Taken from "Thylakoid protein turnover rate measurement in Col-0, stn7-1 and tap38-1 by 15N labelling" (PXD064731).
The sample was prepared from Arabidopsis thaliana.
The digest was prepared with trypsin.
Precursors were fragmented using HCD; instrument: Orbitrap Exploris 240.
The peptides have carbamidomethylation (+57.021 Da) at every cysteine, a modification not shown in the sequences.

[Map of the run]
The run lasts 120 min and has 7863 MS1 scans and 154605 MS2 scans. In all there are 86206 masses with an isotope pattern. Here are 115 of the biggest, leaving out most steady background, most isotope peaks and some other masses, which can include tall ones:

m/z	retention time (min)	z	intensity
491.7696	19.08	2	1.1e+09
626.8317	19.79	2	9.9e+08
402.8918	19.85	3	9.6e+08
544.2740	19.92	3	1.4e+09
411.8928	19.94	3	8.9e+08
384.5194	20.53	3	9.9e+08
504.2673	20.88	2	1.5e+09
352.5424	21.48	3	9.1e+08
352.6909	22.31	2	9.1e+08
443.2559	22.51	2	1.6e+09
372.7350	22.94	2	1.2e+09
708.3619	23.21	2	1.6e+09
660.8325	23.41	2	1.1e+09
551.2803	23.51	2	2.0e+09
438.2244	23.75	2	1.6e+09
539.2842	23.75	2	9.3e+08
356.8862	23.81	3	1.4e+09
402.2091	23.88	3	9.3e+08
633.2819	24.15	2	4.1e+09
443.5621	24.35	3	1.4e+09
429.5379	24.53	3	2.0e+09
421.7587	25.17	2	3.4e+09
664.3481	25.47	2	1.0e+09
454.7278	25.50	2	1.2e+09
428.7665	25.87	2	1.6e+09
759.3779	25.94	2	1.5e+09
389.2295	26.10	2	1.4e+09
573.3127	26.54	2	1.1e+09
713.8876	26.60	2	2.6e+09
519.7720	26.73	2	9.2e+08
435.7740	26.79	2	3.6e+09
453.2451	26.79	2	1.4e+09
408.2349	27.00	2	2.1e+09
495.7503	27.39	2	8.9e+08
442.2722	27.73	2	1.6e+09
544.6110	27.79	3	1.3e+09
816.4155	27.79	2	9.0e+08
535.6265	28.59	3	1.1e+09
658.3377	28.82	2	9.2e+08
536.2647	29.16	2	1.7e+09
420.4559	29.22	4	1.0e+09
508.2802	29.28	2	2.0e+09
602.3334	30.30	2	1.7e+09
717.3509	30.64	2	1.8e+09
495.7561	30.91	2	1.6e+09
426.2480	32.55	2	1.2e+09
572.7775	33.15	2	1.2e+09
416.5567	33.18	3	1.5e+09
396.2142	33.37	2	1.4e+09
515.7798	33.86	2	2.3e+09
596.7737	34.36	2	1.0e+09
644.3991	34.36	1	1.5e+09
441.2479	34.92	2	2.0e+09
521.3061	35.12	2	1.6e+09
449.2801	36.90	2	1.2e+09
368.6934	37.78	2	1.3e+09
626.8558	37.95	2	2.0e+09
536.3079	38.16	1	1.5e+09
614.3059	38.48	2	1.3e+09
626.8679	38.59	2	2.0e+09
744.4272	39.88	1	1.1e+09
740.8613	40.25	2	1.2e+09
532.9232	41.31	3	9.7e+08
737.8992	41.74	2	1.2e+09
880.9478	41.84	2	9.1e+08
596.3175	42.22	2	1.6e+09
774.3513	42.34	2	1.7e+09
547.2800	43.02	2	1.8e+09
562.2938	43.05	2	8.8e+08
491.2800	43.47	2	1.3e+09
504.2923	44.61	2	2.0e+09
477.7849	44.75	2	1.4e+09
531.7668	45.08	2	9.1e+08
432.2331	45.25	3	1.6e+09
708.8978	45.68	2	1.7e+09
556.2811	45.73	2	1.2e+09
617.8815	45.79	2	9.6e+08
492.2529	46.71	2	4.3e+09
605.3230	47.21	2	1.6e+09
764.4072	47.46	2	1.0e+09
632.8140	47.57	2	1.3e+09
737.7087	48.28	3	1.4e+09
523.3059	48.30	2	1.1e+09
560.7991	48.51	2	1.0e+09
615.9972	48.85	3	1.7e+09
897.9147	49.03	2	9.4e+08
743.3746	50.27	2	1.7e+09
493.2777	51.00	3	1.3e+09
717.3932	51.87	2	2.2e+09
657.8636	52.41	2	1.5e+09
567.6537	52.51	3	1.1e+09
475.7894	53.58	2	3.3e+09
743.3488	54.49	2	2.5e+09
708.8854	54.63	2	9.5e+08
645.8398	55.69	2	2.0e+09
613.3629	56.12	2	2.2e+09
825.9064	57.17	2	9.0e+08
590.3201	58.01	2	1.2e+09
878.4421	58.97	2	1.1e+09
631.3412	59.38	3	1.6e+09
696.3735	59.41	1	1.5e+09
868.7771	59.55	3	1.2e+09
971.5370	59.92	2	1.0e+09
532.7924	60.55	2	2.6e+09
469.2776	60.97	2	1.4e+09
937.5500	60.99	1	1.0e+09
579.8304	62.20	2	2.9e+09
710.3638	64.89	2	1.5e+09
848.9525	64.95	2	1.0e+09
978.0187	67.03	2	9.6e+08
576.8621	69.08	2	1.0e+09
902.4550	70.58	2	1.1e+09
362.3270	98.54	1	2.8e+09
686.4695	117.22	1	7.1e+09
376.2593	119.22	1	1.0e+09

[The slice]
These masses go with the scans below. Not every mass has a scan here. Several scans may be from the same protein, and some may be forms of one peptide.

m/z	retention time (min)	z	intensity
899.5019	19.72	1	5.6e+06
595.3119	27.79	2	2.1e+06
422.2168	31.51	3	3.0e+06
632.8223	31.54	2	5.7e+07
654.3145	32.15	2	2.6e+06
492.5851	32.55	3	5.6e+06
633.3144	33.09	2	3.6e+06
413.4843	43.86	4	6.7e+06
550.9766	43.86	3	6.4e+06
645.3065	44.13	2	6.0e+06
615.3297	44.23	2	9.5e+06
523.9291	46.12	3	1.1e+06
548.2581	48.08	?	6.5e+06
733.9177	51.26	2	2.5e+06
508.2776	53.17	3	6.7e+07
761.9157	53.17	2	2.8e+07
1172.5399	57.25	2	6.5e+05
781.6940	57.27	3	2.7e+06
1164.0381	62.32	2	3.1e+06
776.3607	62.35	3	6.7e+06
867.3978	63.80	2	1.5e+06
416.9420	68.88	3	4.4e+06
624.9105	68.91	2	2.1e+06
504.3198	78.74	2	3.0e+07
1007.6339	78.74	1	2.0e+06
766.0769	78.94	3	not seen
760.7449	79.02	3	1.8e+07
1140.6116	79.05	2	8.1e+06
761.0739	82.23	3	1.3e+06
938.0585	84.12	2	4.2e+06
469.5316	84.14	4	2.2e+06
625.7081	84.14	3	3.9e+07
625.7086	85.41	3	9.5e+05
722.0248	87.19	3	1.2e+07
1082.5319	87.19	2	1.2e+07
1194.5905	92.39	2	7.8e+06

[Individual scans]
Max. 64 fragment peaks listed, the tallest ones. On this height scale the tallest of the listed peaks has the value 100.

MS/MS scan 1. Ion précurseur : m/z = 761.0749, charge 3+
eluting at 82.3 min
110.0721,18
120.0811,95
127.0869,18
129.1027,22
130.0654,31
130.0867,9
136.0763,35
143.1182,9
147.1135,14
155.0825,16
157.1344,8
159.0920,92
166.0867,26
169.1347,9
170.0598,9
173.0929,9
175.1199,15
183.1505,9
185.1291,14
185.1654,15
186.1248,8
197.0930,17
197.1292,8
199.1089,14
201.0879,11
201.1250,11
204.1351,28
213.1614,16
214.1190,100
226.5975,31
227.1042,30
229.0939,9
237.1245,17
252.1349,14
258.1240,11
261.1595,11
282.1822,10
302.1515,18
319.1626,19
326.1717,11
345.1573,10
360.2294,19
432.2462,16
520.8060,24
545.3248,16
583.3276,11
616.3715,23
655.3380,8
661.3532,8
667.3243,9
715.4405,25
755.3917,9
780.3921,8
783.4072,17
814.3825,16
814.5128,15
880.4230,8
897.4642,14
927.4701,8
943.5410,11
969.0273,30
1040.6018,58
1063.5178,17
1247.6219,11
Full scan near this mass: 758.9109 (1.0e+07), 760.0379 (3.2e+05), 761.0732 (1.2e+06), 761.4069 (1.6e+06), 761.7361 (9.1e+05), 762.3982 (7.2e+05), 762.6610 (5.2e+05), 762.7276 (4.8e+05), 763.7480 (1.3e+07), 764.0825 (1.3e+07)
Assignments: y1 +K = 147.1135, y2 +G = 204.1351, y3 +D = 319.1626, y4 +L = 432.2462, y5 +L = 545.3248, y6 +A = 616.3715, y7 +V = 715.4405, y8 +V = 814.5128, y9 +Q(+0.98) = 943.5410, y10 +P = 1040.6018, y10++ = 520.8060, y19++ = 969.0273, b2 +VN = 214.1190, b3 +M = 345.1573, b7 = 667.3243, b8 +F = 814.3825, b9 +I = 927.4701, y1-H2O = 129.1027, y1-NH3 = 130.0867, b2-NH3 = 197.0930, a2 = 186.1248, p-NH3+++ = 755.3917, internal-PG-CO = 127.0869, internal-PG = 155.0825, internal-IA-CO = 157.1344, internal-AE-CO = 173.0929, internal-IA = 185.1291, internal-PQ(+0.98)-CO = 199.1089, internal-AE = 201.0879, internal-PQ(+0.98) = 227.1042, internal-PPG = 252.1349, internal-FI = 261.1595, internal-PQ(+0.98)V = 326.1717, internal-PPGAFI = 583.3276, immonium F = 120.0811
Ranking:
1) VNMPPGAFIAENPQ(+0.98)VVALLDGK	99%

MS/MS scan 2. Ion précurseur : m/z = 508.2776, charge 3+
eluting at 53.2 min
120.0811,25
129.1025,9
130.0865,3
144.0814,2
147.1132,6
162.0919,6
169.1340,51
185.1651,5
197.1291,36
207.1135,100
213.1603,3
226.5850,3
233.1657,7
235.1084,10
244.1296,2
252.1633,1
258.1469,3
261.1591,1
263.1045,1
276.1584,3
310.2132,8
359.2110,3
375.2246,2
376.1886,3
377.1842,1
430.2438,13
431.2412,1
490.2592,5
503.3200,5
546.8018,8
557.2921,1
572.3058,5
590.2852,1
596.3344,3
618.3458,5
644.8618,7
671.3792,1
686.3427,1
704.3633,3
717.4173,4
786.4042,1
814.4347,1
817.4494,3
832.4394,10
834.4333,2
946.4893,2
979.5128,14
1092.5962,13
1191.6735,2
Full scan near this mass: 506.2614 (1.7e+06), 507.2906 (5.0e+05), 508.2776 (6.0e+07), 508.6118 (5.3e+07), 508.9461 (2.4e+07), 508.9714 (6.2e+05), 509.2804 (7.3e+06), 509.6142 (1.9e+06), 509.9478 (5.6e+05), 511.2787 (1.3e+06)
Assignments: y1 +K = 147.1132, y2 +E = 276.1584, y3 +V = 375.2246, y4 +K = 503.3200, y4++ = 252.1633, y5 +D = 618.3458, y6 +V = 717.4173, y6++ = 359.2110, y7 +D = 832.4394, y8 +F = 979.5128, y8++ = 490.2592, y9 +L = 1092.5962, y9++ = 546.8018, y10 +V = 1191.6735, y10++ = 596.3344, y11++ +P = 644.8618, y11+++ = 430.2438, b2 +SF = 235.1084, y1-H2O = 129.1025, y1-NH3 = 130.0865, y2-H2O = 258.1469, y7-H2O = 814.4347, a2 = 207.1135, internal-PV-CO = 169.1340, internal-VL-CO = 185.1651, internal-PV = 197.1291, internal-VL = 213.1603, internal-LF-CO = 233.1657, internal-DK = 244.1296, internal-LF = 261.1591, internal-FD = 263.1045, internal-PVL = 310.2132, internal-LFD = 376.1886, internal-PVLFD = 572.3058, internal-PVLFDV = 671.3792, immonium F = 120.0811
Ranking:
1) SFPVLFDVDKVEK	99%

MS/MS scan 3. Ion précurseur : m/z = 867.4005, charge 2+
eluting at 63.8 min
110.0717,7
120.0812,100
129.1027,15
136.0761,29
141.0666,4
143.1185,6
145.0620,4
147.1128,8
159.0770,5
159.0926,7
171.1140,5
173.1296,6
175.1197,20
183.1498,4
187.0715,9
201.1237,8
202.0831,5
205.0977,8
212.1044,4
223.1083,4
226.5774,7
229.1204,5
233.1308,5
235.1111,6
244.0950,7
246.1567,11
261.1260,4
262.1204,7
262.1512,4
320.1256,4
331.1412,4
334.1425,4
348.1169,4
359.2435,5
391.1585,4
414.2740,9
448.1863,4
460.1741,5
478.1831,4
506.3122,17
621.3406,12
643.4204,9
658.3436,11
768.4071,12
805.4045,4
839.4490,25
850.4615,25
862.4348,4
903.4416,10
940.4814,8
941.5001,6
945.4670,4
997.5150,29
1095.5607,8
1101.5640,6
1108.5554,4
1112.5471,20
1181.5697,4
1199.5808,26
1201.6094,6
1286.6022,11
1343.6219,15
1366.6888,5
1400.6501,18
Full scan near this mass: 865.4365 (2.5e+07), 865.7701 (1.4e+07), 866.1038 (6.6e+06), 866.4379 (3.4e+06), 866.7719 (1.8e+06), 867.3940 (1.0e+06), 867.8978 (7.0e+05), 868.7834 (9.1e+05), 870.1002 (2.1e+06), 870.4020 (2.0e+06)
Assignments: y1 +R = 175.1197, y2 +A = 246.1567, y3 +L = 359.2435, y4 +F = 506.3122, y5 +N(+0.98) = 621.3406, y6 +F = 768.4071, y7 +A = 839.4490, y8 +T = 940.4814, y9 +G = 997.5150, y10 +D = 1112.5471, y11 +S = 1199.5808, y12 +S = 1286.6022, y13 +G = 1343.6219, y14 +G = 1400.6501, b2 +AD = 187.0715, b3 +F = 334.1425, b4 +G = 391.1585, b5 +G = 448.1863, y11-H2O = 1181.5697, a2 = 159.0770, internal-GS = 145.0620, internal-GGS = 202.0831, internal-FG = 205.0977, internal-FGG = 262.1204, internal-DFG = 320.1256, immonium F = 120.0812
Ranking:
1) ADFGGSSDGTAFN(+0.98)FLAR	99%

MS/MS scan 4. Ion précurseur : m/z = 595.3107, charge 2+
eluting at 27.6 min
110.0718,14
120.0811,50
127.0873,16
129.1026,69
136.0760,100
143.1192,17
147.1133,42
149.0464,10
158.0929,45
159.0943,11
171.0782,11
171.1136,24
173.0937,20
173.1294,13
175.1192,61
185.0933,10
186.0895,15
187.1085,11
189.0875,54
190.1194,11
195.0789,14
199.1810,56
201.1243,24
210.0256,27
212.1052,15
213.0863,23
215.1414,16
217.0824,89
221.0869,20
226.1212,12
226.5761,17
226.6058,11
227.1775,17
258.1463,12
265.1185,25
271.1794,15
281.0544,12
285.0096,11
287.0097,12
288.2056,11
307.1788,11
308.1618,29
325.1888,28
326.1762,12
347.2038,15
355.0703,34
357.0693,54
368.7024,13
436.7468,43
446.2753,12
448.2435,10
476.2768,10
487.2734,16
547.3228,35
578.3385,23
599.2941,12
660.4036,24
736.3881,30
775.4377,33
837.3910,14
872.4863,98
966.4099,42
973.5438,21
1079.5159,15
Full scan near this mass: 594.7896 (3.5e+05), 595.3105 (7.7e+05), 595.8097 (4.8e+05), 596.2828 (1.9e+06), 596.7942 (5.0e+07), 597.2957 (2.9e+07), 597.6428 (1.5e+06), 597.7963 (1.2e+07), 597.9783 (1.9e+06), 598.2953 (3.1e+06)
Assignments: y1 +R = 175.1192, y3 +AT = 347.2038, y4 +V = 446.2753, y5 +T = 547.3228, y6 +L = 660.4036, y7 +D = 775.4377, y8 +P = 872.4863, y8++ = 436.7468, y9 +T = 973.5438, y9++ = 487.2734, b2 +SE = 217.0824, y1-NH3 = 158.0929, a2 = 189.0875, y1-NH3 M+1 = 159.0943
Ranking:
1) SETPDLTVATR	99%

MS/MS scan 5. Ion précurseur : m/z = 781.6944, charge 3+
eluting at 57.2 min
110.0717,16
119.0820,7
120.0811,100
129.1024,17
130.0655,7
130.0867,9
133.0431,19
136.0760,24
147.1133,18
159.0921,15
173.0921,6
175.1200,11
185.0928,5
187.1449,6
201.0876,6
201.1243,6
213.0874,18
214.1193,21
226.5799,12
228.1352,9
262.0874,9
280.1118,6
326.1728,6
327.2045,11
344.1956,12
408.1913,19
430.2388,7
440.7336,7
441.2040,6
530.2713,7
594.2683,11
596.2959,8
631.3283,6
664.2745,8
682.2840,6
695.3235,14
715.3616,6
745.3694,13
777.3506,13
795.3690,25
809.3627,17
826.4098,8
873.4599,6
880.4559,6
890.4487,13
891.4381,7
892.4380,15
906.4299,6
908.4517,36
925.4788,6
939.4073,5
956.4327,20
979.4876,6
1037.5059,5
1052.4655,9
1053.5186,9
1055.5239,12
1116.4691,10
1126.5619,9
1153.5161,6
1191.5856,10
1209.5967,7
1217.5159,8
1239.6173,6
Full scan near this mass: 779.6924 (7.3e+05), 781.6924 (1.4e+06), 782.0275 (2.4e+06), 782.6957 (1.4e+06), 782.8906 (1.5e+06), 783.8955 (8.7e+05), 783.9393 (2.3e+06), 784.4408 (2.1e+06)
Assignments: y1 +K = 147.1133, y4 +GGM(+15.99) = 408.1913, y5 +W = 594.2683, y6 +T = 695.3235, y7 +N = 809.3627, y8 +F = 956.4327, y9 +C = 1116.4691, y10 +T = 1217.5159, b6 = 682.2840, b7 +L = 795.3690, b8 +L = 908.4517, b9 +F = 1055.5239, b10 +A = 1126.5619, y1-H2O = 129.1024, y1-NH3 = 130.0867, y4-CH4SO = 344.1956, y6-CH4SO = 631.3283, y7-CH4SO = 745.3694, y8-CH4SO = 892.4380, y8-NH3 = 939.4073, y9-CH4SO = 1052.4655, y10-CH4SO = 1153.5161, b6-H2O = 664.2745, b7-H2O = 777.3506, b8-H2O = 890.4487, b9-H2O = 1037.5059, b11-H2O = 1209.5967, a8 = 880.4559, internal-AT = 173.0921, internal-EA = 201.0876, internal-NL = 228.1352, internal-TC = 262.0874, immonium H = 110.0717, immonium F = 120.0811, immonium C(cam) = 133.0431, immonium W = 159.0921
Ranking:
1) EEATHNLLFATCFNTWGGM(+15.99)K	99%

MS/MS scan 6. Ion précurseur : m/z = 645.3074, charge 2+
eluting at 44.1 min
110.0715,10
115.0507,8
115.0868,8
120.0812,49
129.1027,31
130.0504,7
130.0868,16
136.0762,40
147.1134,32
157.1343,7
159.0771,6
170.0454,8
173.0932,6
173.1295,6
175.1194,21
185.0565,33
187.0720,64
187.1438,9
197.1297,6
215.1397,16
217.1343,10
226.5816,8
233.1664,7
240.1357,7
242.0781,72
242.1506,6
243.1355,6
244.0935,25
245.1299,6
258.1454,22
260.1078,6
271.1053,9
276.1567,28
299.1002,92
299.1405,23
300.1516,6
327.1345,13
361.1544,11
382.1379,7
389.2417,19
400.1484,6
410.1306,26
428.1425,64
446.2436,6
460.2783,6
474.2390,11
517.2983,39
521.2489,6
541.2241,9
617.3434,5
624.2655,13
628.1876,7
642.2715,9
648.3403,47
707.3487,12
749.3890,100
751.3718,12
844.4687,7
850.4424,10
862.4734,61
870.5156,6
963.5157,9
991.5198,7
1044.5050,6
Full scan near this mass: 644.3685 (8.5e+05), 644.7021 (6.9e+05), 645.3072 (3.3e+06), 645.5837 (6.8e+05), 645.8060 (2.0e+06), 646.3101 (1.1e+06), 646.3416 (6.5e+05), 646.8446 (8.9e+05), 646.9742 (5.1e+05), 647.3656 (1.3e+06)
Assignments: y1 +K = 147.1134, y2 +E = 276.1567, y3 +I = 389.2417, y4 +A = 460.2783, y5 +G = 517.2983, y6 +M = 648.3403, y7 +T = 749.3890, y8 +L = 862.4734, y9 +E = 991.5198, b2 +SN(-17.03) = 185.0565, b3 +G = 242.0781, b4 +G = 299.1002, b5 +E = 428.1425, b6 +L = 541.2241, b7 +T = 642.2715, y1-H2O = 129.1027, y1-NH3 = 130.0868, y2-H2O = 258.1454, y8-H2O = 844.4687, b5-H2O = 410.1306, b7-H2O = 624.2655, a4 = 271.1053, a5 = 400.1484, internal-GG = 115.0507, internal-GE-CO = 159.0771, internal-GE = 187.0720, internal-LT-CO = 187.1438, internal-LT-H2O = 197.1297, internal-LT = 215.1397, internal-GAI = 242.1506, internal-EL = 243.1355, internal-GGE = 244.0935, internal-MGA = 260.1078, internal-TMGA = 361.1544
Ranking:
1) SN(-17.03)GGELTMGAIEK	75%

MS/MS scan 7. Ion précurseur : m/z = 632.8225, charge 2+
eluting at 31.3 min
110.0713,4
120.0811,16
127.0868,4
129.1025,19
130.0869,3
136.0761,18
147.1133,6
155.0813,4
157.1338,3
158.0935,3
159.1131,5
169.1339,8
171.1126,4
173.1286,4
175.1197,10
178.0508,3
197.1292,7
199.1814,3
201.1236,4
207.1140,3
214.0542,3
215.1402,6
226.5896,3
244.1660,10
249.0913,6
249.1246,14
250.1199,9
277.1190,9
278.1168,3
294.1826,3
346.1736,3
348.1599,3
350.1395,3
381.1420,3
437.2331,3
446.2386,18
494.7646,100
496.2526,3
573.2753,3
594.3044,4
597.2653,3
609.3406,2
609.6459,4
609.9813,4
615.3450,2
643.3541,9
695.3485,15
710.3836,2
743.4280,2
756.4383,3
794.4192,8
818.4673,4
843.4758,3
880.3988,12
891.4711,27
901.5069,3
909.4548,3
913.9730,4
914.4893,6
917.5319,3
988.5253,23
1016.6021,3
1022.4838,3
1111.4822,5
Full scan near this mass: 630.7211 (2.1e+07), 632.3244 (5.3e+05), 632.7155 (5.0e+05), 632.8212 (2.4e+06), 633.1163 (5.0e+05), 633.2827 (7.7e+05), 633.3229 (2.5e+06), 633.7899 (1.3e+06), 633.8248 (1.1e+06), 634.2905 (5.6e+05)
Assignments: y1 +R = 175.1197, y5 = 594.3044, y6 +T = 695.3485, y7 +V = 794.4192, y8 +P = 891.4711, y8++ = 446.2386, y9 +P = 988.5253, y9++ = 494.7646, b2 +FE = 277.1190, y1-NH3 = 158.0935, y8-H2O++ = 437.2331, a2 = 249.1246, a3 = 346.1736, internal-PV-CO = 169.1339, internal-VT-CO = 173.1286, internal-PV = 197.1292, internal-VT = 201.1236, internal-PPV = 294.1826, immonium F = 120.0811, immonium Y = 136.0761
Ranking:
1) FEPPVTAQYGR	99%

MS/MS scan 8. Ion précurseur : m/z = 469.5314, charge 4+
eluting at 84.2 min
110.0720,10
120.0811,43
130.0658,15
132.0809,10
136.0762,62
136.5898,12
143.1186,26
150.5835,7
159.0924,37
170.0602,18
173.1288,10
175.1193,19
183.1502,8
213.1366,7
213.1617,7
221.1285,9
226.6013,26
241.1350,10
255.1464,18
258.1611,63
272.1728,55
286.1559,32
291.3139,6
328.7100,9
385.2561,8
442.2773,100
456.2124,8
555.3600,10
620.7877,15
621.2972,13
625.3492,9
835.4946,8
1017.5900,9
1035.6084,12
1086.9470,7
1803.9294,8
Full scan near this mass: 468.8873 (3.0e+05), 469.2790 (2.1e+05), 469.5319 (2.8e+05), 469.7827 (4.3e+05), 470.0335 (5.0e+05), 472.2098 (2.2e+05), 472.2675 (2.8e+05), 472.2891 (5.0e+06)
Assignments: y1 +R = 175.1193, y2 +P = 272.1728, y2++ = 136.5898, y3 +L = 385.2561, y4 +G = 442.2773, y5 +I = 555.3600, b2 +WV = 286.1559, y2-NH3 = 255.1464, a2 = 258.1611, internal-VL = 213.1617, immonium H = 110.0720, immonium F = 120.0811, immonium W = 159.0924
Ranking:
1) WVLFNLHPLLSIGLPR	90%

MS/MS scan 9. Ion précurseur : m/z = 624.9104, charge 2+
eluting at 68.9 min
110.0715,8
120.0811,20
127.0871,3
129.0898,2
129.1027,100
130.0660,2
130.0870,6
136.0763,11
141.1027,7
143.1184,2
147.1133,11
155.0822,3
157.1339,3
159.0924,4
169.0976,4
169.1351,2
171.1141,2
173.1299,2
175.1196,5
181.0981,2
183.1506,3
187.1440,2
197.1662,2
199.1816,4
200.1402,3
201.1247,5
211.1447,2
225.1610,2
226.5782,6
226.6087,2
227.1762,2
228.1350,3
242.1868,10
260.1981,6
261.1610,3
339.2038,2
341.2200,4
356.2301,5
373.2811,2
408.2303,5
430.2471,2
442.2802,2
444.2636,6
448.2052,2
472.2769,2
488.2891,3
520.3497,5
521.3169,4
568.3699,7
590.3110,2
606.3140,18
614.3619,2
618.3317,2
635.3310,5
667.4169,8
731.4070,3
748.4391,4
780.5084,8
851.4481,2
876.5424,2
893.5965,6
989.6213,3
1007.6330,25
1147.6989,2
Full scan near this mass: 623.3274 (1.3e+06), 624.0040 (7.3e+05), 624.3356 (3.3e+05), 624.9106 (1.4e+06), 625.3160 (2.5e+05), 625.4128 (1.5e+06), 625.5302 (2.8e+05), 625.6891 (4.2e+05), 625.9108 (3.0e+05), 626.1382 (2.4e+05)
Assignments: y1 +K = 147.1133, y2 +L = 260.1981, y3 +L = 373.2811, y4 +F = 520.3497, y5 +F = 667.4169, y6 +L = 780.5084, y7 +L = 893.5965, y8 +N = 1007.6330, y9++ +K = 568.3699, b2 +LK = 242.1868, b3 +N = 356.2301, b7 = 876.5424, b8 +L = 989.6213, y1-H2O = 129.1027, y1-NH3 = 130.0870, b2-NH3 = 225.1610, b3-NH3 = 339.2038, internal-NLL = 341.2200, internal-LFF = 408.2303, internal-NLLF = 488.2891, internal-LLFF = 521.3169, immonium F = 120.0811
Ranking:
1) LKNLLFFLLK	99%

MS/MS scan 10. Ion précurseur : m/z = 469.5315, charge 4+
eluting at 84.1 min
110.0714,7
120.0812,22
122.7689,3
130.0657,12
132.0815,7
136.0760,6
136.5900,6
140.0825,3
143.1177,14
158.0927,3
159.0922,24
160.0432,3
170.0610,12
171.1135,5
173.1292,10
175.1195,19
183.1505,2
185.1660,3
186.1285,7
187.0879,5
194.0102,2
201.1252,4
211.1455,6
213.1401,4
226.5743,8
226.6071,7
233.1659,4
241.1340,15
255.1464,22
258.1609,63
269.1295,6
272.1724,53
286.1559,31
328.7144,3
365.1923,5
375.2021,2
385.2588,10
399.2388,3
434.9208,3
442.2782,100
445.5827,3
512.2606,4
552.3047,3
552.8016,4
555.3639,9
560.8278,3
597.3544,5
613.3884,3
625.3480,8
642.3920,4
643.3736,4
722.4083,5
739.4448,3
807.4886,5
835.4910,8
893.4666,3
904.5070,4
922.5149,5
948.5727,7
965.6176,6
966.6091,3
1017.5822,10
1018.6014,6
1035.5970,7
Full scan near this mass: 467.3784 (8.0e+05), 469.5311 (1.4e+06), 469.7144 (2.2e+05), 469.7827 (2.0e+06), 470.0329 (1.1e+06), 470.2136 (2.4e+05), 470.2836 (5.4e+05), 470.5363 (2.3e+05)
The same precursor as scan 8 and at about the same time. Recurring here: scan 8's b2, y1, y2, y2++, y3, y4 and y5.
Assignments: y1 +R = 175.1195, y2 +P = 272.1724, y2++ = 136.5900, y3 +L = 385.2588, y4 +G = 442.2782, y5 +I = 555.3639, y6 +S = 642.3920, y9 +PLL = 965.6176, b2 +WV = 286.1559, b3 +L = 399.2388, y1-NH3 = 158.0927, y2-NH3 = 255.1464, b7-NH3 = 893.4666, b9-NH3++ = 552.3047, a2 = 258.1609, internal-IG-CO = 143.1177, internal-IG = 171.1135, internal-LS-CO = 173.1292, internal-PL-CO = 183.1505, internal-LS = 201.1252, internal-PL = 211.1455, internal-NLH = 365.1923, internal-LFN = 375.2021, internal-FNLH = 512.2606, immonium H = 110.0714, immonium F = 120.0812, immonium W = 159.0922
Ranking:
1) WVLFNLHPLLSIGLPR	99%

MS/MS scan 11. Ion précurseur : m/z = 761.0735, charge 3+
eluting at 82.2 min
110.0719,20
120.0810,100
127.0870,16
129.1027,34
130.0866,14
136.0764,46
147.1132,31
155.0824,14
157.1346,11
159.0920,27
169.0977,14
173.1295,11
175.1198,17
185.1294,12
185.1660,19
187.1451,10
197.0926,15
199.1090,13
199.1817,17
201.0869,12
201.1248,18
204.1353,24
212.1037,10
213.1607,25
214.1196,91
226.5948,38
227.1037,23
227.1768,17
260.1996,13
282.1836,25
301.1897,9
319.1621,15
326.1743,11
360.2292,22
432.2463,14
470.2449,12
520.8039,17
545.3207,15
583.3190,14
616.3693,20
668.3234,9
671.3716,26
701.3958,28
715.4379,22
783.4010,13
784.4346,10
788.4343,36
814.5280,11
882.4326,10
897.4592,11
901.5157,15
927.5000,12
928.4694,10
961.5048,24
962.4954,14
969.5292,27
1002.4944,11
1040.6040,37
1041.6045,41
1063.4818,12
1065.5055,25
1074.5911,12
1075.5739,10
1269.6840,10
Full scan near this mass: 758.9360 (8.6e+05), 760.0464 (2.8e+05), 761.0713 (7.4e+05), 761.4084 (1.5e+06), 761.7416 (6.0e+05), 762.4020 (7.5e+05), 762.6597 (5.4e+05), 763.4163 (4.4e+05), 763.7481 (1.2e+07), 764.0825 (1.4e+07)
Same precursor as scan 1 and at about the same time. Recurring here: scan 1's y1, y2, y3, y4, y6, y7, y10 and y10++.
Assignments: y1 +K = 147.1132, y2 +G = 204.1353, y3 +D = 319.1621, y4 +L = 432.2463, y6 +AL = 616.3693, y7 +V = 715.4379, y10 +PQ(+0.98)V = 1040.6040, y10++ = 520.8039, b2 +VN = 214.1196, y1-H2O = 129.1027, y1-NH3 = 130.0866, b2-NH3 = 197.0926, internal-PQ(+0.98)V = 326.1743, internal-PPGAF = 470.2449, immonium F = 120.0810, y10 M+1 = 1041.6045
Ranking:
1) VNMPPGAFIAENPQ(+0.98)VVALLDGK	85%

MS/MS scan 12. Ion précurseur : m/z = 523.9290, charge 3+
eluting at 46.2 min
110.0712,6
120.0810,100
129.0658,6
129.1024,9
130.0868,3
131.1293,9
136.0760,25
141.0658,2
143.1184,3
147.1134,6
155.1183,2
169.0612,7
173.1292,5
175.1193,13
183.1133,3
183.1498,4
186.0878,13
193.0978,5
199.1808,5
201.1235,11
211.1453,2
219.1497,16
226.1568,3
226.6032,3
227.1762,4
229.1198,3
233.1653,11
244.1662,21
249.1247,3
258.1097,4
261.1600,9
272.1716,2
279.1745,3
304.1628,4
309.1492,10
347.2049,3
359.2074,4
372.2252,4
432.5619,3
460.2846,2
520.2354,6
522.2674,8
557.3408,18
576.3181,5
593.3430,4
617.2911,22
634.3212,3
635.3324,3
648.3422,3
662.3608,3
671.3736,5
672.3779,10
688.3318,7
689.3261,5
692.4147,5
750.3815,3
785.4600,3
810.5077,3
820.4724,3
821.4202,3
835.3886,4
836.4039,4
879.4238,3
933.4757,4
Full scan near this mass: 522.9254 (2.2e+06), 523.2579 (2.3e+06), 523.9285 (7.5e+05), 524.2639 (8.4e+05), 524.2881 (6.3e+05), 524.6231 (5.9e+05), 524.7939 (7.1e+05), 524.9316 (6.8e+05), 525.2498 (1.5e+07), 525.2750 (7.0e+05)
Assignments: y1 +R = 175.1193, y3 +AT = 347.2049, y4 +L = 460.2846, y5 +P = 557.3408, y5++ = 279.1745, b2 +AG = 129.0658, b3 +E = 258.1097, immonium Y = 136.0760
Ranking:
1) AGEMLYGYQPLATR	90%

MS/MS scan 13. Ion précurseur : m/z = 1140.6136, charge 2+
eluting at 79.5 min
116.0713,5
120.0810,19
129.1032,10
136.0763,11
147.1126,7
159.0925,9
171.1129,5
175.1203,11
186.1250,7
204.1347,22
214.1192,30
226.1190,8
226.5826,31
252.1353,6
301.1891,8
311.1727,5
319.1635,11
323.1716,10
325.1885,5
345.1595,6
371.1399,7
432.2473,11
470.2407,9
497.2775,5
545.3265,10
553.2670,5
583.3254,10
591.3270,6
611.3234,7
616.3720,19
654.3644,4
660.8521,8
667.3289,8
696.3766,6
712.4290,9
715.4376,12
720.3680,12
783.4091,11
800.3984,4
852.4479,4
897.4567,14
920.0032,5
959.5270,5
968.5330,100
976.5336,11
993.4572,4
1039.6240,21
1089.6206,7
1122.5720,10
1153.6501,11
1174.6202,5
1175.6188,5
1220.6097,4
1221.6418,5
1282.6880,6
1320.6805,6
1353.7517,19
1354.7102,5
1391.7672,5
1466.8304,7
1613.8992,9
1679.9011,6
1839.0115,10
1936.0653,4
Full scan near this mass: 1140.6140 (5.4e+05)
Against scan 11, the neutral mass is about 0.99 Da lighter. Shared peaks include scan 11's b2, y1, y2, y3, y4, y6 and y7. Moved by the same mass: scan 11's y10 to 1039.6240.
Assignments: y1 +K = 147.1126, y2 +G = 204.1347, y3 +D = 319.1635, y4 +L = 432.2473, y5 +L = 545.3265, y6 +A = 616.3720, y7 +V = 715.4376, y10 +PQV = 1039.6240, y11 +N = 1153.6501, y12 +E = 1282.6880, y13 +A = 1353.7517, y14 +I = 1466.8304, y15 +F = 1613.8992, y18 +PGA = 1839.0115, y18++ = 920.0032, y19 +P = 1936.0653, y19++ = 968.5330, b2 +VN = 214.1192, b3 +M = 345.1595, b7 = 667.3289, y1-H2O = 129.1032, y19-H2O++ = 959.5270, a2 = 186.1250, internal-VA = 171.1129, internal-PQ = 226.1190, internal-PPG = 252.1353, internal-PPGA = 323.1716, internal-PQV = 325.1885, internal-PPGAF = 470.2407, internal-PPGAFI = 583.3254, immonium F = 120.0810
Ranking:
1) VNMPPGAFIAENPQVVALLDGK	99%

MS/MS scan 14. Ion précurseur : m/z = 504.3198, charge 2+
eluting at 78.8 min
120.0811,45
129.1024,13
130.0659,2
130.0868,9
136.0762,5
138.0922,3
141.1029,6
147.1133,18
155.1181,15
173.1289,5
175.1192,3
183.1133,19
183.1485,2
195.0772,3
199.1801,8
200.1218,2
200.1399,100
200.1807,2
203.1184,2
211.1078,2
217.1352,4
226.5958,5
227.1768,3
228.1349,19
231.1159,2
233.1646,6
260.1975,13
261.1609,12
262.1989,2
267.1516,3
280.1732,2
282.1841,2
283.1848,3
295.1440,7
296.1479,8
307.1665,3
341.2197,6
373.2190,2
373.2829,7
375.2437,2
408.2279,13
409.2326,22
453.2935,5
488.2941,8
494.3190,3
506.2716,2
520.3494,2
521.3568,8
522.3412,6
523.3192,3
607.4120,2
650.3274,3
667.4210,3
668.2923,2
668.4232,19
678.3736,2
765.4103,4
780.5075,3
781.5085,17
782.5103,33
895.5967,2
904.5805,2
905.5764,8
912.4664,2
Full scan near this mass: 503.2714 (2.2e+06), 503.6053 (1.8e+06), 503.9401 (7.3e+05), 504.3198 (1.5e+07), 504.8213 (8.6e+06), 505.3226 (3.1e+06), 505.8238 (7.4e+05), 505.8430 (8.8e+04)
Compared with scan 9, the neutral mass is about 241.18 Da lighter. Recurring here: scan 9's y1, y2, y3, y4, y5 and y6.
Assignments: y1 +K = 147.1133, y2 +L = 260.1975, y3 +L = 373.2829, y4 +F = 520.3494, y5 +F = 667.4210, y6 +L = 780.5075, b2 +NL = 228.1349, b3 +L = 341.2197, y1-H2O = 129.1024, y1-NH3 = 130.0868, b2-NH3 = 211.1078, a2 = 200.1399, internal-LL-CO = 199.1801, internal-LL = 227.1768, internal-LF-CO = 233.1646, internal-LF = 261.1609, internal-FF-CO = 267.1516, internal-FF = 295.1440, internal-LFF = 408.2279, immonium F = 120.0811
Ranking:
1) NLLFFLLK	99%

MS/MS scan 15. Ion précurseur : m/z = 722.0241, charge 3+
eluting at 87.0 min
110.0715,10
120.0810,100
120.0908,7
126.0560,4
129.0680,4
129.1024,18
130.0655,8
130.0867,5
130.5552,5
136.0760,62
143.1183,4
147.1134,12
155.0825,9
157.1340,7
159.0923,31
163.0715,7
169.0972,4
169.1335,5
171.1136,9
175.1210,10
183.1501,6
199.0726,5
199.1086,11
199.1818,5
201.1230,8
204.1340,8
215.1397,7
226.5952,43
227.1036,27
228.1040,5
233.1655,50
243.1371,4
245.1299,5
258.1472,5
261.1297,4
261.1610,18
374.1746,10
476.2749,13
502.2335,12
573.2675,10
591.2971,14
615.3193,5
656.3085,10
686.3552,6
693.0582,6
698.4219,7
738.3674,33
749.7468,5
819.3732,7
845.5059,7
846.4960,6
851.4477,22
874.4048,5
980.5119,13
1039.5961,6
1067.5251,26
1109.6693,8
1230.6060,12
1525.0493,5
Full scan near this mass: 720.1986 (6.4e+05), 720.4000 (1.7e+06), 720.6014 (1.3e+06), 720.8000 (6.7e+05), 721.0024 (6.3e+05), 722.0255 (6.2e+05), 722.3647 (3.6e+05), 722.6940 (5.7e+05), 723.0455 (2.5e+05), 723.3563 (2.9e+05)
Assignments: y1 +K = 147.1134, y4 +SLE = 476.2749, y5 +D = 591.2971, y6 +F = 738.3674, y7 +L = 851.4477, y8 +E = 980.5119, y9 +S = 1067.5251, y10 +Y = 1230.6060, b2 +IF = 261.1610, y1-H2O = 129.1024, y1-NH3 = 130.0867, y2-H2O = 258.1472, y2-NH3++ = 130.0655, a2 = 233.1655, internal-PE-CO = 199.1086, internal-SL = 201.1230, internal-EL-CO = 215.1397, internal-PE = 227.1036, internal-EL = 243.1371, internal-FP = 245.1299, internal-FPE = 374.1746, internal-PEFQ = 502.2335, internal-PEFQA = 573.2675, immonium F = 120.0810, immonium Y = 136.0760
Ranking:
1) IFPEFQATYSELFDSLEK	99%

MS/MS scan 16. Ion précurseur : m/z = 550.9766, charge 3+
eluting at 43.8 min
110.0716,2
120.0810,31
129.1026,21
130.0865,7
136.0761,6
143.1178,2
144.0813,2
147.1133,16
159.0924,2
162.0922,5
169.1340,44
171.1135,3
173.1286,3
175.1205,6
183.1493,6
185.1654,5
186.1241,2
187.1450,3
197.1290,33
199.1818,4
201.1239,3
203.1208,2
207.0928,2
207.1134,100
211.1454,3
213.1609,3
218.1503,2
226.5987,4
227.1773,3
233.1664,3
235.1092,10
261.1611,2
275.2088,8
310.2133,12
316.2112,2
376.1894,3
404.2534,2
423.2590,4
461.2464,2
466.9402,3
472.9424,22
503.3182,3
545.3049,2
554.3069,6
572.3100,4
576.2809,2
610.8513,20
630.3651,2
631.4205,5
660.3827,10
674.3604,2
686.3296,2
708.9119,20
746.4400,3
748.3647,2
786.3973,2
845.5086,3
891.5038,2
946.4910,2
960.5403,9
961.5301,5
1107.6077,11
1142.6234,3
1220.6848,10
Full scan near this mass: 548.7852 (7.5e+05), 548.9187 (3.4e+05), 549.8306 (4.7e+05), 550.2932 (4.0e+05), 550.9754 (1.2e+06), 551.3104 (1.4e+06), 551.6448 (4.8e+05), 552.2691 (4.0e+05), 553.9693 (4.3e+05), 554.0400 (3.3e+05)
Against scan 2, the neutral mass is about 128.10 Da heavier. Recurring here: that scan's b2 and y1. Shifted by that mass, divided by the ion's charge: that scan's y2 to 404.2534 (y3 here), y3 to 503.3182 (y4 here), y4 to 631.4205 (y5 here), y4++ to 316.2112 (y5++ here), y5 to 746.4400 (y6 here).
Assignments: y1 +K = 147.1133, y2 +K = 275.2088, y3 +E = 404.2534, y4 +V = 503.3182, y5 +K = 631.4205, y5++ = 316.2112, y6 +D = 746.4400, y7 +V = 845.5086, y7++ = 423.2590, y8 +D = 960.5403, y9 +F = 1107.6077, y9++ = 554.3069, y10 +L = 1220.6848, y10++ = 610.8513, y11++ +V = 660.3827, y12++ +P = 708.9119, y12+++ = 472.9424, b2 +SF = 235.1092, y1-H2O = 129.1026, y1-NH3 = 130.0865, a2 = 207.1134, p-NH3+++ = 545.3049, internal-PV-CO = 169.1340, internal-VL-CO = 185.1654, internal-PV = 197.1290, internal-VL = 213.1609, internal-LF-CO = 233.1664, internal-LF = 261.1611, internal-PVL = 310.2133, internal-LFD = 376.1894, internal-PVLFD = 572.3100, immonium F = 120.0810
Ranking:
1) SFPVLFDVDKVEKK	99%

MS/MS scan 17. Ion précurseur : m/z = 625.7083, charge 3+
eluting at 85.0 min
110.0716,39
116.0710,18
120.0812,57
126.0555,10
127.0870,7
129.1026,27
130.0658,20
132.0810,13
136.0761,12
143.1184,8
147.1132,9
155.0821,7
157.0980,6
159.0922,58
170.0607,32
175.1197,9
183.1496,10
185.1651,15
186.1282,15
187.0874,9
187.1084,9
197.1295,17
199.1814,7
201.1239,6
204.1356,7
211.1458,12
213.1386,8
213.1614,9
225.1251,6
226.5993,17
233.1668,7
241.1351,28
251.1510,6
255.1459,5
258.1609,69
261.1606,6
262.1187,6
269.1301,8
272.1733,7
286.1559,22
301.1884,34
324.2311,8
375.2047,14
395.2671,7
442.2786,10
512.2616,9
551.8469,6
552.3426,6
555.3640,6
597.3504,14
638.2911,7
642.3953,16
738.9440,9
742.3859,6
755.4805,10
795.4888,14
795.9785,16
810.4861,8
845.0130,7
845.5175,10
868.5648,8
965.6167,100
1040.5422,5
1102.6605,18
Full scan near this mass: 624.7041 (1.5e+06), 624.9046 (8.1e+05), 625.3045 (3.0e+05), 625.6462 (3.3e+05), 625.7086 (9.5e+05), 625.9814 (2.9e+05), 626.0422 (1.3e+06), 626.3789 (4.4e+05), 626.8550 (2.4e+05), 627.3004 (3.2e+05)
The same neutral mass as scan 10, in a different charge state. Shared peaks include that scan's b2, y1, y2, y4, y5, y6 and y9.
Assignments: y1 +R = 175.1197, y2 +P = 272.1733, y4 +GL = 442.2786, y5 +I = 555.3640, y6 +S = 642.3953, y7 +L = 755.4805, y8 +L = 868.5648, y9 +P = 965.6167, y10++ +H = 551.8469, y13++ +FNL = 738.9440, y14++ +L = 795.4888, y15++ +V = 845.0130, b2 +WV = 286.1559, y2-NH3 = 255.1459, a2 = 258.1609, internal-PL-CO = 183.1496, internal-VL-CO = 185.1651, internal-LS = 201.1239, internal-PL = 211.1458, internal-VL = 213.1614, internal-LF-CO = 233.1668, internal-LH = 251.1510, internal-LF = 261.1606, internal-FN = 262.1187, internal-PLL = 324.2311, internal-LFN = 375.2047, internal-FNLH = 512.2616, immonium H = 110.0716, immonium F = 120.0812, immonium W = 159.0922, y15++ M+1 = 845.5175
Ranking:
1) WVLFNLHPLLSIGLPR	99%

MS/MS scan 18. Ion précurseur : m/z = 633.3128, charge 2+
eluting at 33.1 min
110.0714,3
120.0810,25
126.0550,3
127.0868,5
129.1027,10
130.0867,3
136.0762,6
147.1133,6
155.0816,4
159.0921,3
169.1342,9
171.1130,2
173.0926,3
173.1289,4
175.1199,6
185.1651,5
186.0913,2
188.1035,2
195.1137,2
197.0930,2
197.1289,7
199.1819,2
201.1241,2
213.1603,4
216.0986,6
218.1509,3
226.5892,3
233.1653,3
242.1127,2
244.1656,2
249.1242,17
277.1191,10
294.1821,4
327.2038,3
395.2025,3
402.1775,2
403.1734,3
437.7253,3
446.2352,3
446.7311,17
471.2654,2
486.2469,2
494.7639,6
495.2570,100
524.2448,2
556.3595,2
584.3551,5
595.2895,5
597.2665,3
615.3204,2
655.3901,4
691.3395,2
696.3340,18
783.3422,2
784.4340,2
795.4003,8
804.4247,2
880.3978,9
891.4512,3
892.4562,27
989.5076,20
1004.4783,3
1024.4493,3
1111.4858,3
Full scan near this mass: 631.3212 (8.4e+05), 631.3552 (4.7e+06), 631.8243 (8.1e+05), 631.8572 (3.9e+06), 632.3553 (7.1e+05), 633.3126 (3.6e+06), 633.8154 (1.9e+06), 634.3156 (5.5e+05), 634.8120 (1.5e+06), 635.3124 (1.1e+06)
Compared with scan 7, the neutral mass is about 0.98 Da heavier. Recurring here: that scan's b2 and y1. Shifted by that mass, divided by the ion's charge: that scan's y5 to 595.2895, y6 to 696.3340, y7 to 795.4003, y8 to 892.4562, y8++ to 446.7311.
Assignments: y1 +R = 175.1199, y3 +YG = 395.2025, y4 +Q(+0.98) = 524.2448, y5 +A = 595.2895, y6 +T = 696.3340, y7 +V = 795.4003, y8 +P = 892.4562, y8++ = 446.7311, y9 +P = 989.5076, y9++ = 495.2570, b2 +FE = 277.1191, y8-H2O++ = 437.7253, y9-H2O++ = 486.2469, a2 = 249.1242, internal-TA-H2O = 155.0816, internal-PV-CO = 169.1342, internal-TA = 173.0926, internal-VT-CO = 173.1289, internal-PP = 195.1137, internal-PV = 197.1289, internal-VT = 201.1241, internal-PPV = 294.1821, immonium F = 120.0810, immonium Y = 136.0762
Ranking:
1) FEPPVTAQ(+0.98)YGR	98%

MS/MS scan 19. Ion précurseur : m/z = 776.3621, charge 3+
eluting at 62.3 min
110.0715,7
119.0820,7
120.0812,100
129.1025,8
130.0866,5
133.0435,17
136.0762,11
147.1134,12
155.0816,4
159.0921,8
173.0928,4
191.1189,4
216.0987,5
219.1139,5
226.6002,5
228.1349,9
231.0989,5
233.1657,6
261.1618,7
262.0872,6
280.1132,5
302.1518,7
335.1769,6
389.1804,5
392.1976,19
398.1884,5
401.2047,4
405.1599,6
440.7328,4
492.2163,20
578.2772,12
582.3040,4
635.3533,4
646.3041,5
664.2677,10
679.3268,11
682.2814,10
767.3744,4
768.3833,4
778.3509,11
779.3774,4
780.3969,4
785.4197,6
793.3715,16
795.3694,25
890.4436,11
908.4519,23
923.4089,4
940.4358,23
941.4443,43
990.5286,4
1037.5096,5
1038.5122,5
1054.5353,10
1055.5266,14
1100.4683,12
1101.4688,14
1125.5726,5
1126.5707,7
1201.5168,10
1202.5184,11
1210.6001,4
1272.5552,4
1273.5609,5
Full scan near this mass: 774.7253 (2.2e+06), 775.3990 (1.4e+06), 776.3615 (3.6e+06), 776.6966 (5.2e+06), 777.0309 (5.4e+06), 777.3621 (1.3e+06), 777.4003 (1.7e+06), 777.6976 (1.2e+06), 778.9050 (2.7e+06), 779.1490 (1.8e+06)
Relative to scan 5, the neutral mass is about 16.00 Da lighter. Recurring here: scan 5's b6, b7, b8, b9, b10 and y1. Moved by the same mass: scan 5's y4 to 392.1976, y5 to 578.2772, y6 to 679.3268, y7 to 793.3715, y8 to 940.4358.
Assignments: y1 +K = 147.1134, y3 +GM = 335.1769, y4 +G = 392.1976, y5 +W = 578.2772, y6 +T = 679.3268, y7 +N = 793.3715, y8 +F = 940.4358, y9 +C = 1100.4683, y10 +T = 1201.5168, y11 +A = 1272.5552, b6 = 682.2814, b7 +L = 795.3694, b7++ = 398.1884, b8 +L = 908.4519, b9 +F = 1055.5266, b10 +A = 1126.5707, y1-H2O = 129.1025, y1-NH3 = 130.0866, y8-NH3 = 923.4089, b6-H2O = 664.2677, b7-H2O++ = 389.1804, b8-H2O = 890.4436, b9-H2O = 1037.5096, a2 = 231.0989, a7 = 767.3744, internal-AT-H2O = 155.0816, internal-AT = 173.0928, internal-FA-CO = 191.1189, internal-NT = 216.0987, internal-FA = 219.1139, internal-NL = 228.1349, internal-LF-CO = 233.1657, internal-LF = 261.1618, internal-TC = 262.0872, immonium H = 110.0715, immonium F = 120.0812, immonium C(cam) = 133.0435, immonium W = 159.0921, b9-H2O M+1 = 1038.5122, y9 M+1 = 1101.4688, y10 M+1 = 1202.5184, y11 M+1 = 1273.5609
Ranking:
1) EEATHNLLFATCFNTWGGMK	99%

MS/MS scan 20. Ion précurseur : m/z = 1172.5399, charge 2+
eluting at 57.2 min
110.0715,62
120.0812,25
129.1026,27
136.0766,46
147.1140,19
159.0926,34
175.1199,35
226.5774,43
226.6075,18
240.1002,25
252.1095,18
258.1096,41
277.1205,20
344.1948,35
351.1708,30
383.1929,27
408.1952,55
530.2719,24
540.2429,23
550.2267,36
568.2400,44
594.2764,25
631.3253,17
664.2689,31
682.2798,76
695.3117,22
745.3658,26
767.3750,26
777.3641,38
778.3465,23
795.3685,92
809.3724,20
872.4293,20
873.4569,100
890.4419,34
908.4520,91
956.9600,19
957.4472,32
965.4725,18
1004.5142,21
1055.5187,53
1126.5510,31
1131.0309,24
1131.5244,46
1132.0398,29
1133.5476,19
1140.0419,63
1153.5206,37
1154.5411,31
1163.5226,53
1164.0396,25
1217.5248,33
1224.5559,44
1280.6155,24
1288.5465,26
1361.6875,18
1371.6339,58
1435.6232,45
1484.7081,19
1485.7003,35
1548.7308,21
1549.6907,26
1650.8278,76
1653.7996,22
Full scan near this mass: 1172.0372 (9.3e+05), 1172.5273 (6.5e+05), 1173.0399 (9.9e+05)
Assignments: y1 +K = 147.1140, y3 +GM(+15.99) = 351.1708, y4 +G = 408.1952, y5 +W = 594.2764, y6 +T = 695.3117, y7 +N = 809.3724, y10 +TCF = 1217.5248, y11 +A = 1288.5465, y12 +F = 1435.6232, y13 +L = 1548.7308, y16++ +HNL = 956.9600, b5 = 568.2400, b6 +N = 682.2798, b7 +L = 795.3685, b8 +L = 908.4520, b9 +F = 1055.5187, b10 +A = 1126.5510, y1-H2O = 129.1026, y2-NH3 = 277.1205, y4-CH4SO = 344.1948, y5-CH4SO = 530.2719, y6-CH4SO = 631.3253, y7-CH4SO = 745.3658, y10-CH4SO = 1153.5206, y11-CH4SO = 1224.5559, y13-CH4SO = 1484.7081, b5-H2O = 550.2267, b6-H2O = 664.2689, b7-H2O = 777.3641, b7-NH3 = 778.3465, b8-H2O = 890.4419, a5 = 540.2429, a7 = 767.3750, p-CH4SO++ = 1140.0419, p-NH3++ = 1163.5226, internal-HN = 252.1095, immonium H = 110.0715, immonium F = 120.0812, immonium W = 159.0926, y13-CH4SO M+1 = 1485.7003
Ranking:
1) EEATHNLLFATCFNTWGGM(+15.99)K with an M+1 precursor	99%

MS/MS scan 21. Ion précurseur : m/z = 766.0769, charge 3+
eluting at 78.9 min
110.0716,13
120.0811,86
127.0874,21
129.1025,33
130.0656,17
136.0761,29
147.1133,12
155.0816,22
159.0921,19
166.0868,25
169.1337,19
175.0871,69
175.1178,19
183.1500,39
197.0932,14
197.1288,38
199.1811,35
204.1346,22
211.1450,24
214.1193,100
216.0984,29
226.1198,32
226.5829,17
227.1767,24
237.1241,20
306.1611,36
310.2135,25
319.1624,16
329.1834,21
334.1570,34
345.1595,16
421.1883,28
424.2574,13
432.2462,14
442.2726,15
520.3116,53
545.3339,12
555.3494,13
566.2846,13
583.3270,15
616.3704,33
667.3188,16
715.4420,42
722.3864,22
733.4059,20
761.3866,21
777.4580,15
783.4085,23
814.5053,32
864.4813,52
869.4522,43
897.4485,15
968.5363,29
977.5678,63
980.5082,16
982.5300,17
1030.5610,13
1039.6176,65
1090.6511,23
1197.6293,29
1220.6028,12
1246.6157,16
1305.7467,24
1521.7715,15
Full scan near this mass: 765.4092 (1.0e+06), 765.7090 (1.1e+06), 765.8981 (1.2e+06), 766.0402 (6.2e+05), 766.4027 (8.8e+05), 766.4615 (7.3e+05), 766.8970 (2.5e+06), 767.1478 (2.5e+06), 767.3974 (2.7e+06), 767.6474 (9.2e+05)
Against scan 13, the neutral mass is about 16.00 Da heavier. The peaks in common include that scan's y2, y3, y4, y5, y6, y7, y10 and y19++.
Assignments: y1 +K = 147.1133, y2 +G = 204.1346, y3 +D = 319.1624, y4 +L = 432.2462, y5 +L = 545.3339, y6 +A = 616.3704, y7 +V = 715.4420, y8 +V = 814.5053, y10 +PQ = 1039.6176, y10++ = 520.3116, y19++ = 968.5363, b2 +VN = 214.1193, y1-H2O = 129.1025, b2-NH3 = 197.0932, internal-PGA = 226.1198, internal-PQVV = 424.2574, internal-PPGAFI = 583.3270, immonium F = 120.0811
Ranking:
1) VNM(+15.99)PPGAFIAENPQVVALLDGK	85%
2) VNMPP(+15.99)GAFIAENPQVVALLDGK	15%

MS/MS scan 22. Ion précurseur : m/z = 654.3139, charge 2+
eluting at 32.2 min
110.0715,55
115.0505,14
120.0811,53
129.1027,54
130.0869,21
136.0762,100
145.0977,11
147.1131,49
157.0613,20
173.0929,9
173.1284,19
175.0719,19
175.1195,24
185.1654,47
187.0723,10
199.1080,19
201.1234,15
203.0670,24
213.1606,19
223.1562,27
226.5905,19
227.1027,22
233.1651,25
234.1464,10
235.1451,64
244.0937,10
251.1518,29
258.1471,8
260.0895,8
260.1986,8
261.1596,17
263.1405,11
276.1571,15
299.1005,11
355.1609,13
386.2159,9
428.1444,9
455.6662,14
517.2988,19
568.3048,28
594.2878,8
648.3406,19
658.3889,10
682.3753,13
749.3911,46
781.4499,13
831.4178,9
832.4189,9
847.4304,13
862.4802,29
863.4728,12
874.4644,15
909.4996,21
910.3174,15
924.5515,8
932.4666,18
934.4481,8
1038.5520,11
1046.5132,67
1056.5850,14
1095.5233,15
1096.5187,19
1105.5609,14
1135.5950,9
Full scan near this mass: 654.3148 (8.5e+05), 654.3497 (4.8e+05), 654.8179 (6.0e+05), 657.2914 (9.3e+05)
Assignments: y1 +K = 147.1131, y2 +E = 276.1571, y5 +GAI = 517.2988, y6 +M = 648.3406, y7 +T = 749.3911, y8 +L = 862.4802, y11 +GGE = 1105.5609, b2 +SN(+0.98) = 203.0670, b3 +G = 260.0895, y1-H2O = 129.1027, y1-NH3 = 130.0869, y2-H2O = 258.1471, b4-H2O = 299.1005, b5-H2O = 428.1444, a2 = 175.0719, internal-GGE = 244.0937
Ranking:
1) SN(+0.98)GGELTMGAIEK	98%

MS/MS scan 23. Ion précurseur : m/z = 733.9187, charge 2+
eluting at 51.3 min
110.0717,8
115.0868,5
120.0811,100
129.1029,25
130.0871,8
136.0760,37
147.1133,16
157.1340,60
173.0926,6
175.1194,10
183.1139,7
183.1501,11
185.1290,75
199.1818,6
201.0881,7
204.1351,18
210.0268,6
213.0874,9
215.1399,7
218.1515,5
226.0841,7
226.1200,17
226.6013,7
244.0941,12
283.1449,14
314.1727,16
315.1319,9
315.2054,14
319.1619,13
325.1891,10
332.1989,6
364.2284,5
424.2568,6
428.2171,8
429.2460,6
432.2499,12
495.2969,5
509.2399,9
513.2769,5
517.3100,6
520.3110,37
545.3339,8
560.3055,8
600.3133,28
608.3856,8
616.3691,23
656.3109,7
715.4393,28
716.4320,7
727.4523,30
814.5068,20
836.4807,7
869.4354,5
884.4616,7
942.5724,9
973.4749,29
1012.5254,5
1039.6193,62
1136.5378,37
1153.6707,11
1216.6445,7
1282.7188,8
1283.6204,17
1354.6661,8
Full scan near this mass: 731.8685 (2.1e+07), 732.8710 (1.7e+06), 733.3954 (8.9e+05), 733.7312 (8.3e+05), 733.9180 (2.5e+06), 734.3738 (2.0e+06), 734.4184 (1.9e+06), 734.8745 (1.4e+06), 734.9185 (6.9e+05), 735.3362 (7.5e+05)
Relative to scan 13, the neutral mass is about 813.39 Da lighter. Shared peaks include scan 13's y2, y3, y4, y5, y6, y7, y10 and y11.
Assignments: y1 +K = 147.1133, y2 +G = 204.1351, y3 +D = 319.1619, y4 +L = 432.2499, y5 +L = 545.3339, y6 +A = 616.3691, y7 +V = 715.4393, y8 +V = 814.5068, y9 +Q = 942.5724, y10 +P = 1039.6193, y10++ = 520.3110, y11 +N = 1153.6707, y12 +E = 1282.7188, b2 +IA = 185.1290, b3 +E = 314.1727, b4 +N = 428.2171, y1-H2O = 129.1029, y1-NH3 = 130.0871, a2 = 157.1340, internal-AE-CO = 173.0926, internal-AE = 201.0881, internal-EN-H2O = 226.0841, internal-PQ = 226.1200, internal-EN = 244.0941, internal-AEN = 315.1319, internal-PQV = 325.1891, internal-PQVV = 424.2568, internal-PQVVA = 495.2969
Ranking:
1) IAENPQVVALLDGK	99%

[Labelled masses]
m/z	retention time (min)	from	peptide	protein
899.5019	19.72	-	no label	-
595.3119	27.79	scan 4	SETPDLTVATR	CYP74A
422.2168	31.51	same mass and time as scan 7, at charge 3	FEPPVTAQYGR	CYP74A
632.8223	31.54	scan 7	FEPPVTAQYGR	CYP74A
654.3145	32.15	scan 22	SN(+0.98)GGELTMGAIEK	CYP74A
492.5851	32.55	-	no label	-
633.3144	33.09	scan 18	FEPPVTAQ(+0.98)YGR	CYP74A
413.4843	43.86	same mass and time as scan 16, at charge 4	SFPVLFDVDKVEKK	CYP74A
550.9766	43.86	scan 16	SFPVLFDVDKVEKK	CYP74A
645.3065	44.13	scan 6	SN(-17.03)GGELTMGAIEK (uncertain)	CYP74A, if the peptide is right
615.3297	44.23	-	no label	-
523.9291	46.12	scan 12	AGEMLYGYQPLATR	CYP74A
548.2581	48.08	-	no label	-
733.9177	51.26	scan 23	IAENPQVVALLDGK	CYP74A
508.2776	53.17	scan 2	SFPVLFDVDKVEK	CYP74A
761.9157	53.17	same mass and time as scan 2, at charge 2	SFPVLFDVDKVEK	CYP74A
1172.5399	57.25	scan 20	EEATHNLLFATCFNTWGGM(+15.99)K with an M+1 precursor	CYP74A
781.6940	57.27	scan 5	EEATHNLLFATCFNTWGGM(+15.99)K	CYP74A
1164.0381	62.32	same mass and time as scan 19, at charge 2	EEATHNLLFATCFNTWGGMK	CYP74A
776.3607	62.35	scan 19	EEATHNLLFATCFNTWGGMK	CYP74A
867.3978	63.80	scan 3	ADFGGSSDGTAFN(+0.98)FLAR	CYP74A
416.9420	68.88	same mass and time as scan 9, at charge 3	LKNLLFFLLK	CYP74A
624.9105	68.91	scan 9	LKNLLFFLLK	CYP74A
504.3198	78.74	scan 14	NLLFFLLK	CYP74A
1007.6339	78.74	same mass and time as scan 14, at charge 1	NLLFFLLK	CYP74A
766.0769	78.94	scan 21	VNM(+15.99)PPGAFIAENPQVVALLDGK (site uncertain)	CYP74A
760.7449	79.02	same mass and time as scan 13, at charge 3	VNMPPGAFIAENPQVVALLDGK	CYP74A
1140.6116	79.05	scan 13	VNMPPGAFIAENPQVVALLDGK	CYP74A
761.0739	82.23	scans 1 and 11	VNMPPGAFIAENPQ(+0.98)VVALLDGK	CYP74A
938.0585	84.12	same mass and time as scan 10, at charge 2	WVLFNLHPLLSIGLPR	CYP74A
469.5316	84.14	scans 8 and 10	WVLFNLHPLLSIGLPR	CYP74A
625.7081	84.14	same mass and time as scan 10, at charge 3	WVLFNLHPLLSIGLPR	CYP74A
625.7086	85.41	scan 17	WVLFNLHPLLSIGLPR	CYP74A
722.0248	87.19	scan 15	IFPEFQATYSELFDSLEK	CYP74A
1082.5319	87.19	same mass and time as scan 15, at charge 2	IFPEFQATYSELFDSLEK	CYP74A
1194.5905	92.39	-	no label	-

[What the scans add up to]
- Scans 1, 2, 3, 4, 5, 7, 8, 9, 10, 11, 12, 13, 14, 15, 16, 17, 18, 19, 20, 21, 22 and 23: 14 peptides of Allene oxide synthase, chloroplastic (CYP74A, Q96242). These scans cover residues 36-46, 99-134, 167-176, 182-199, 207-223, 246-261, 308-327, 358-370, 384-394 and 412-425 of its 518 residues. Scan 6 may belong here too.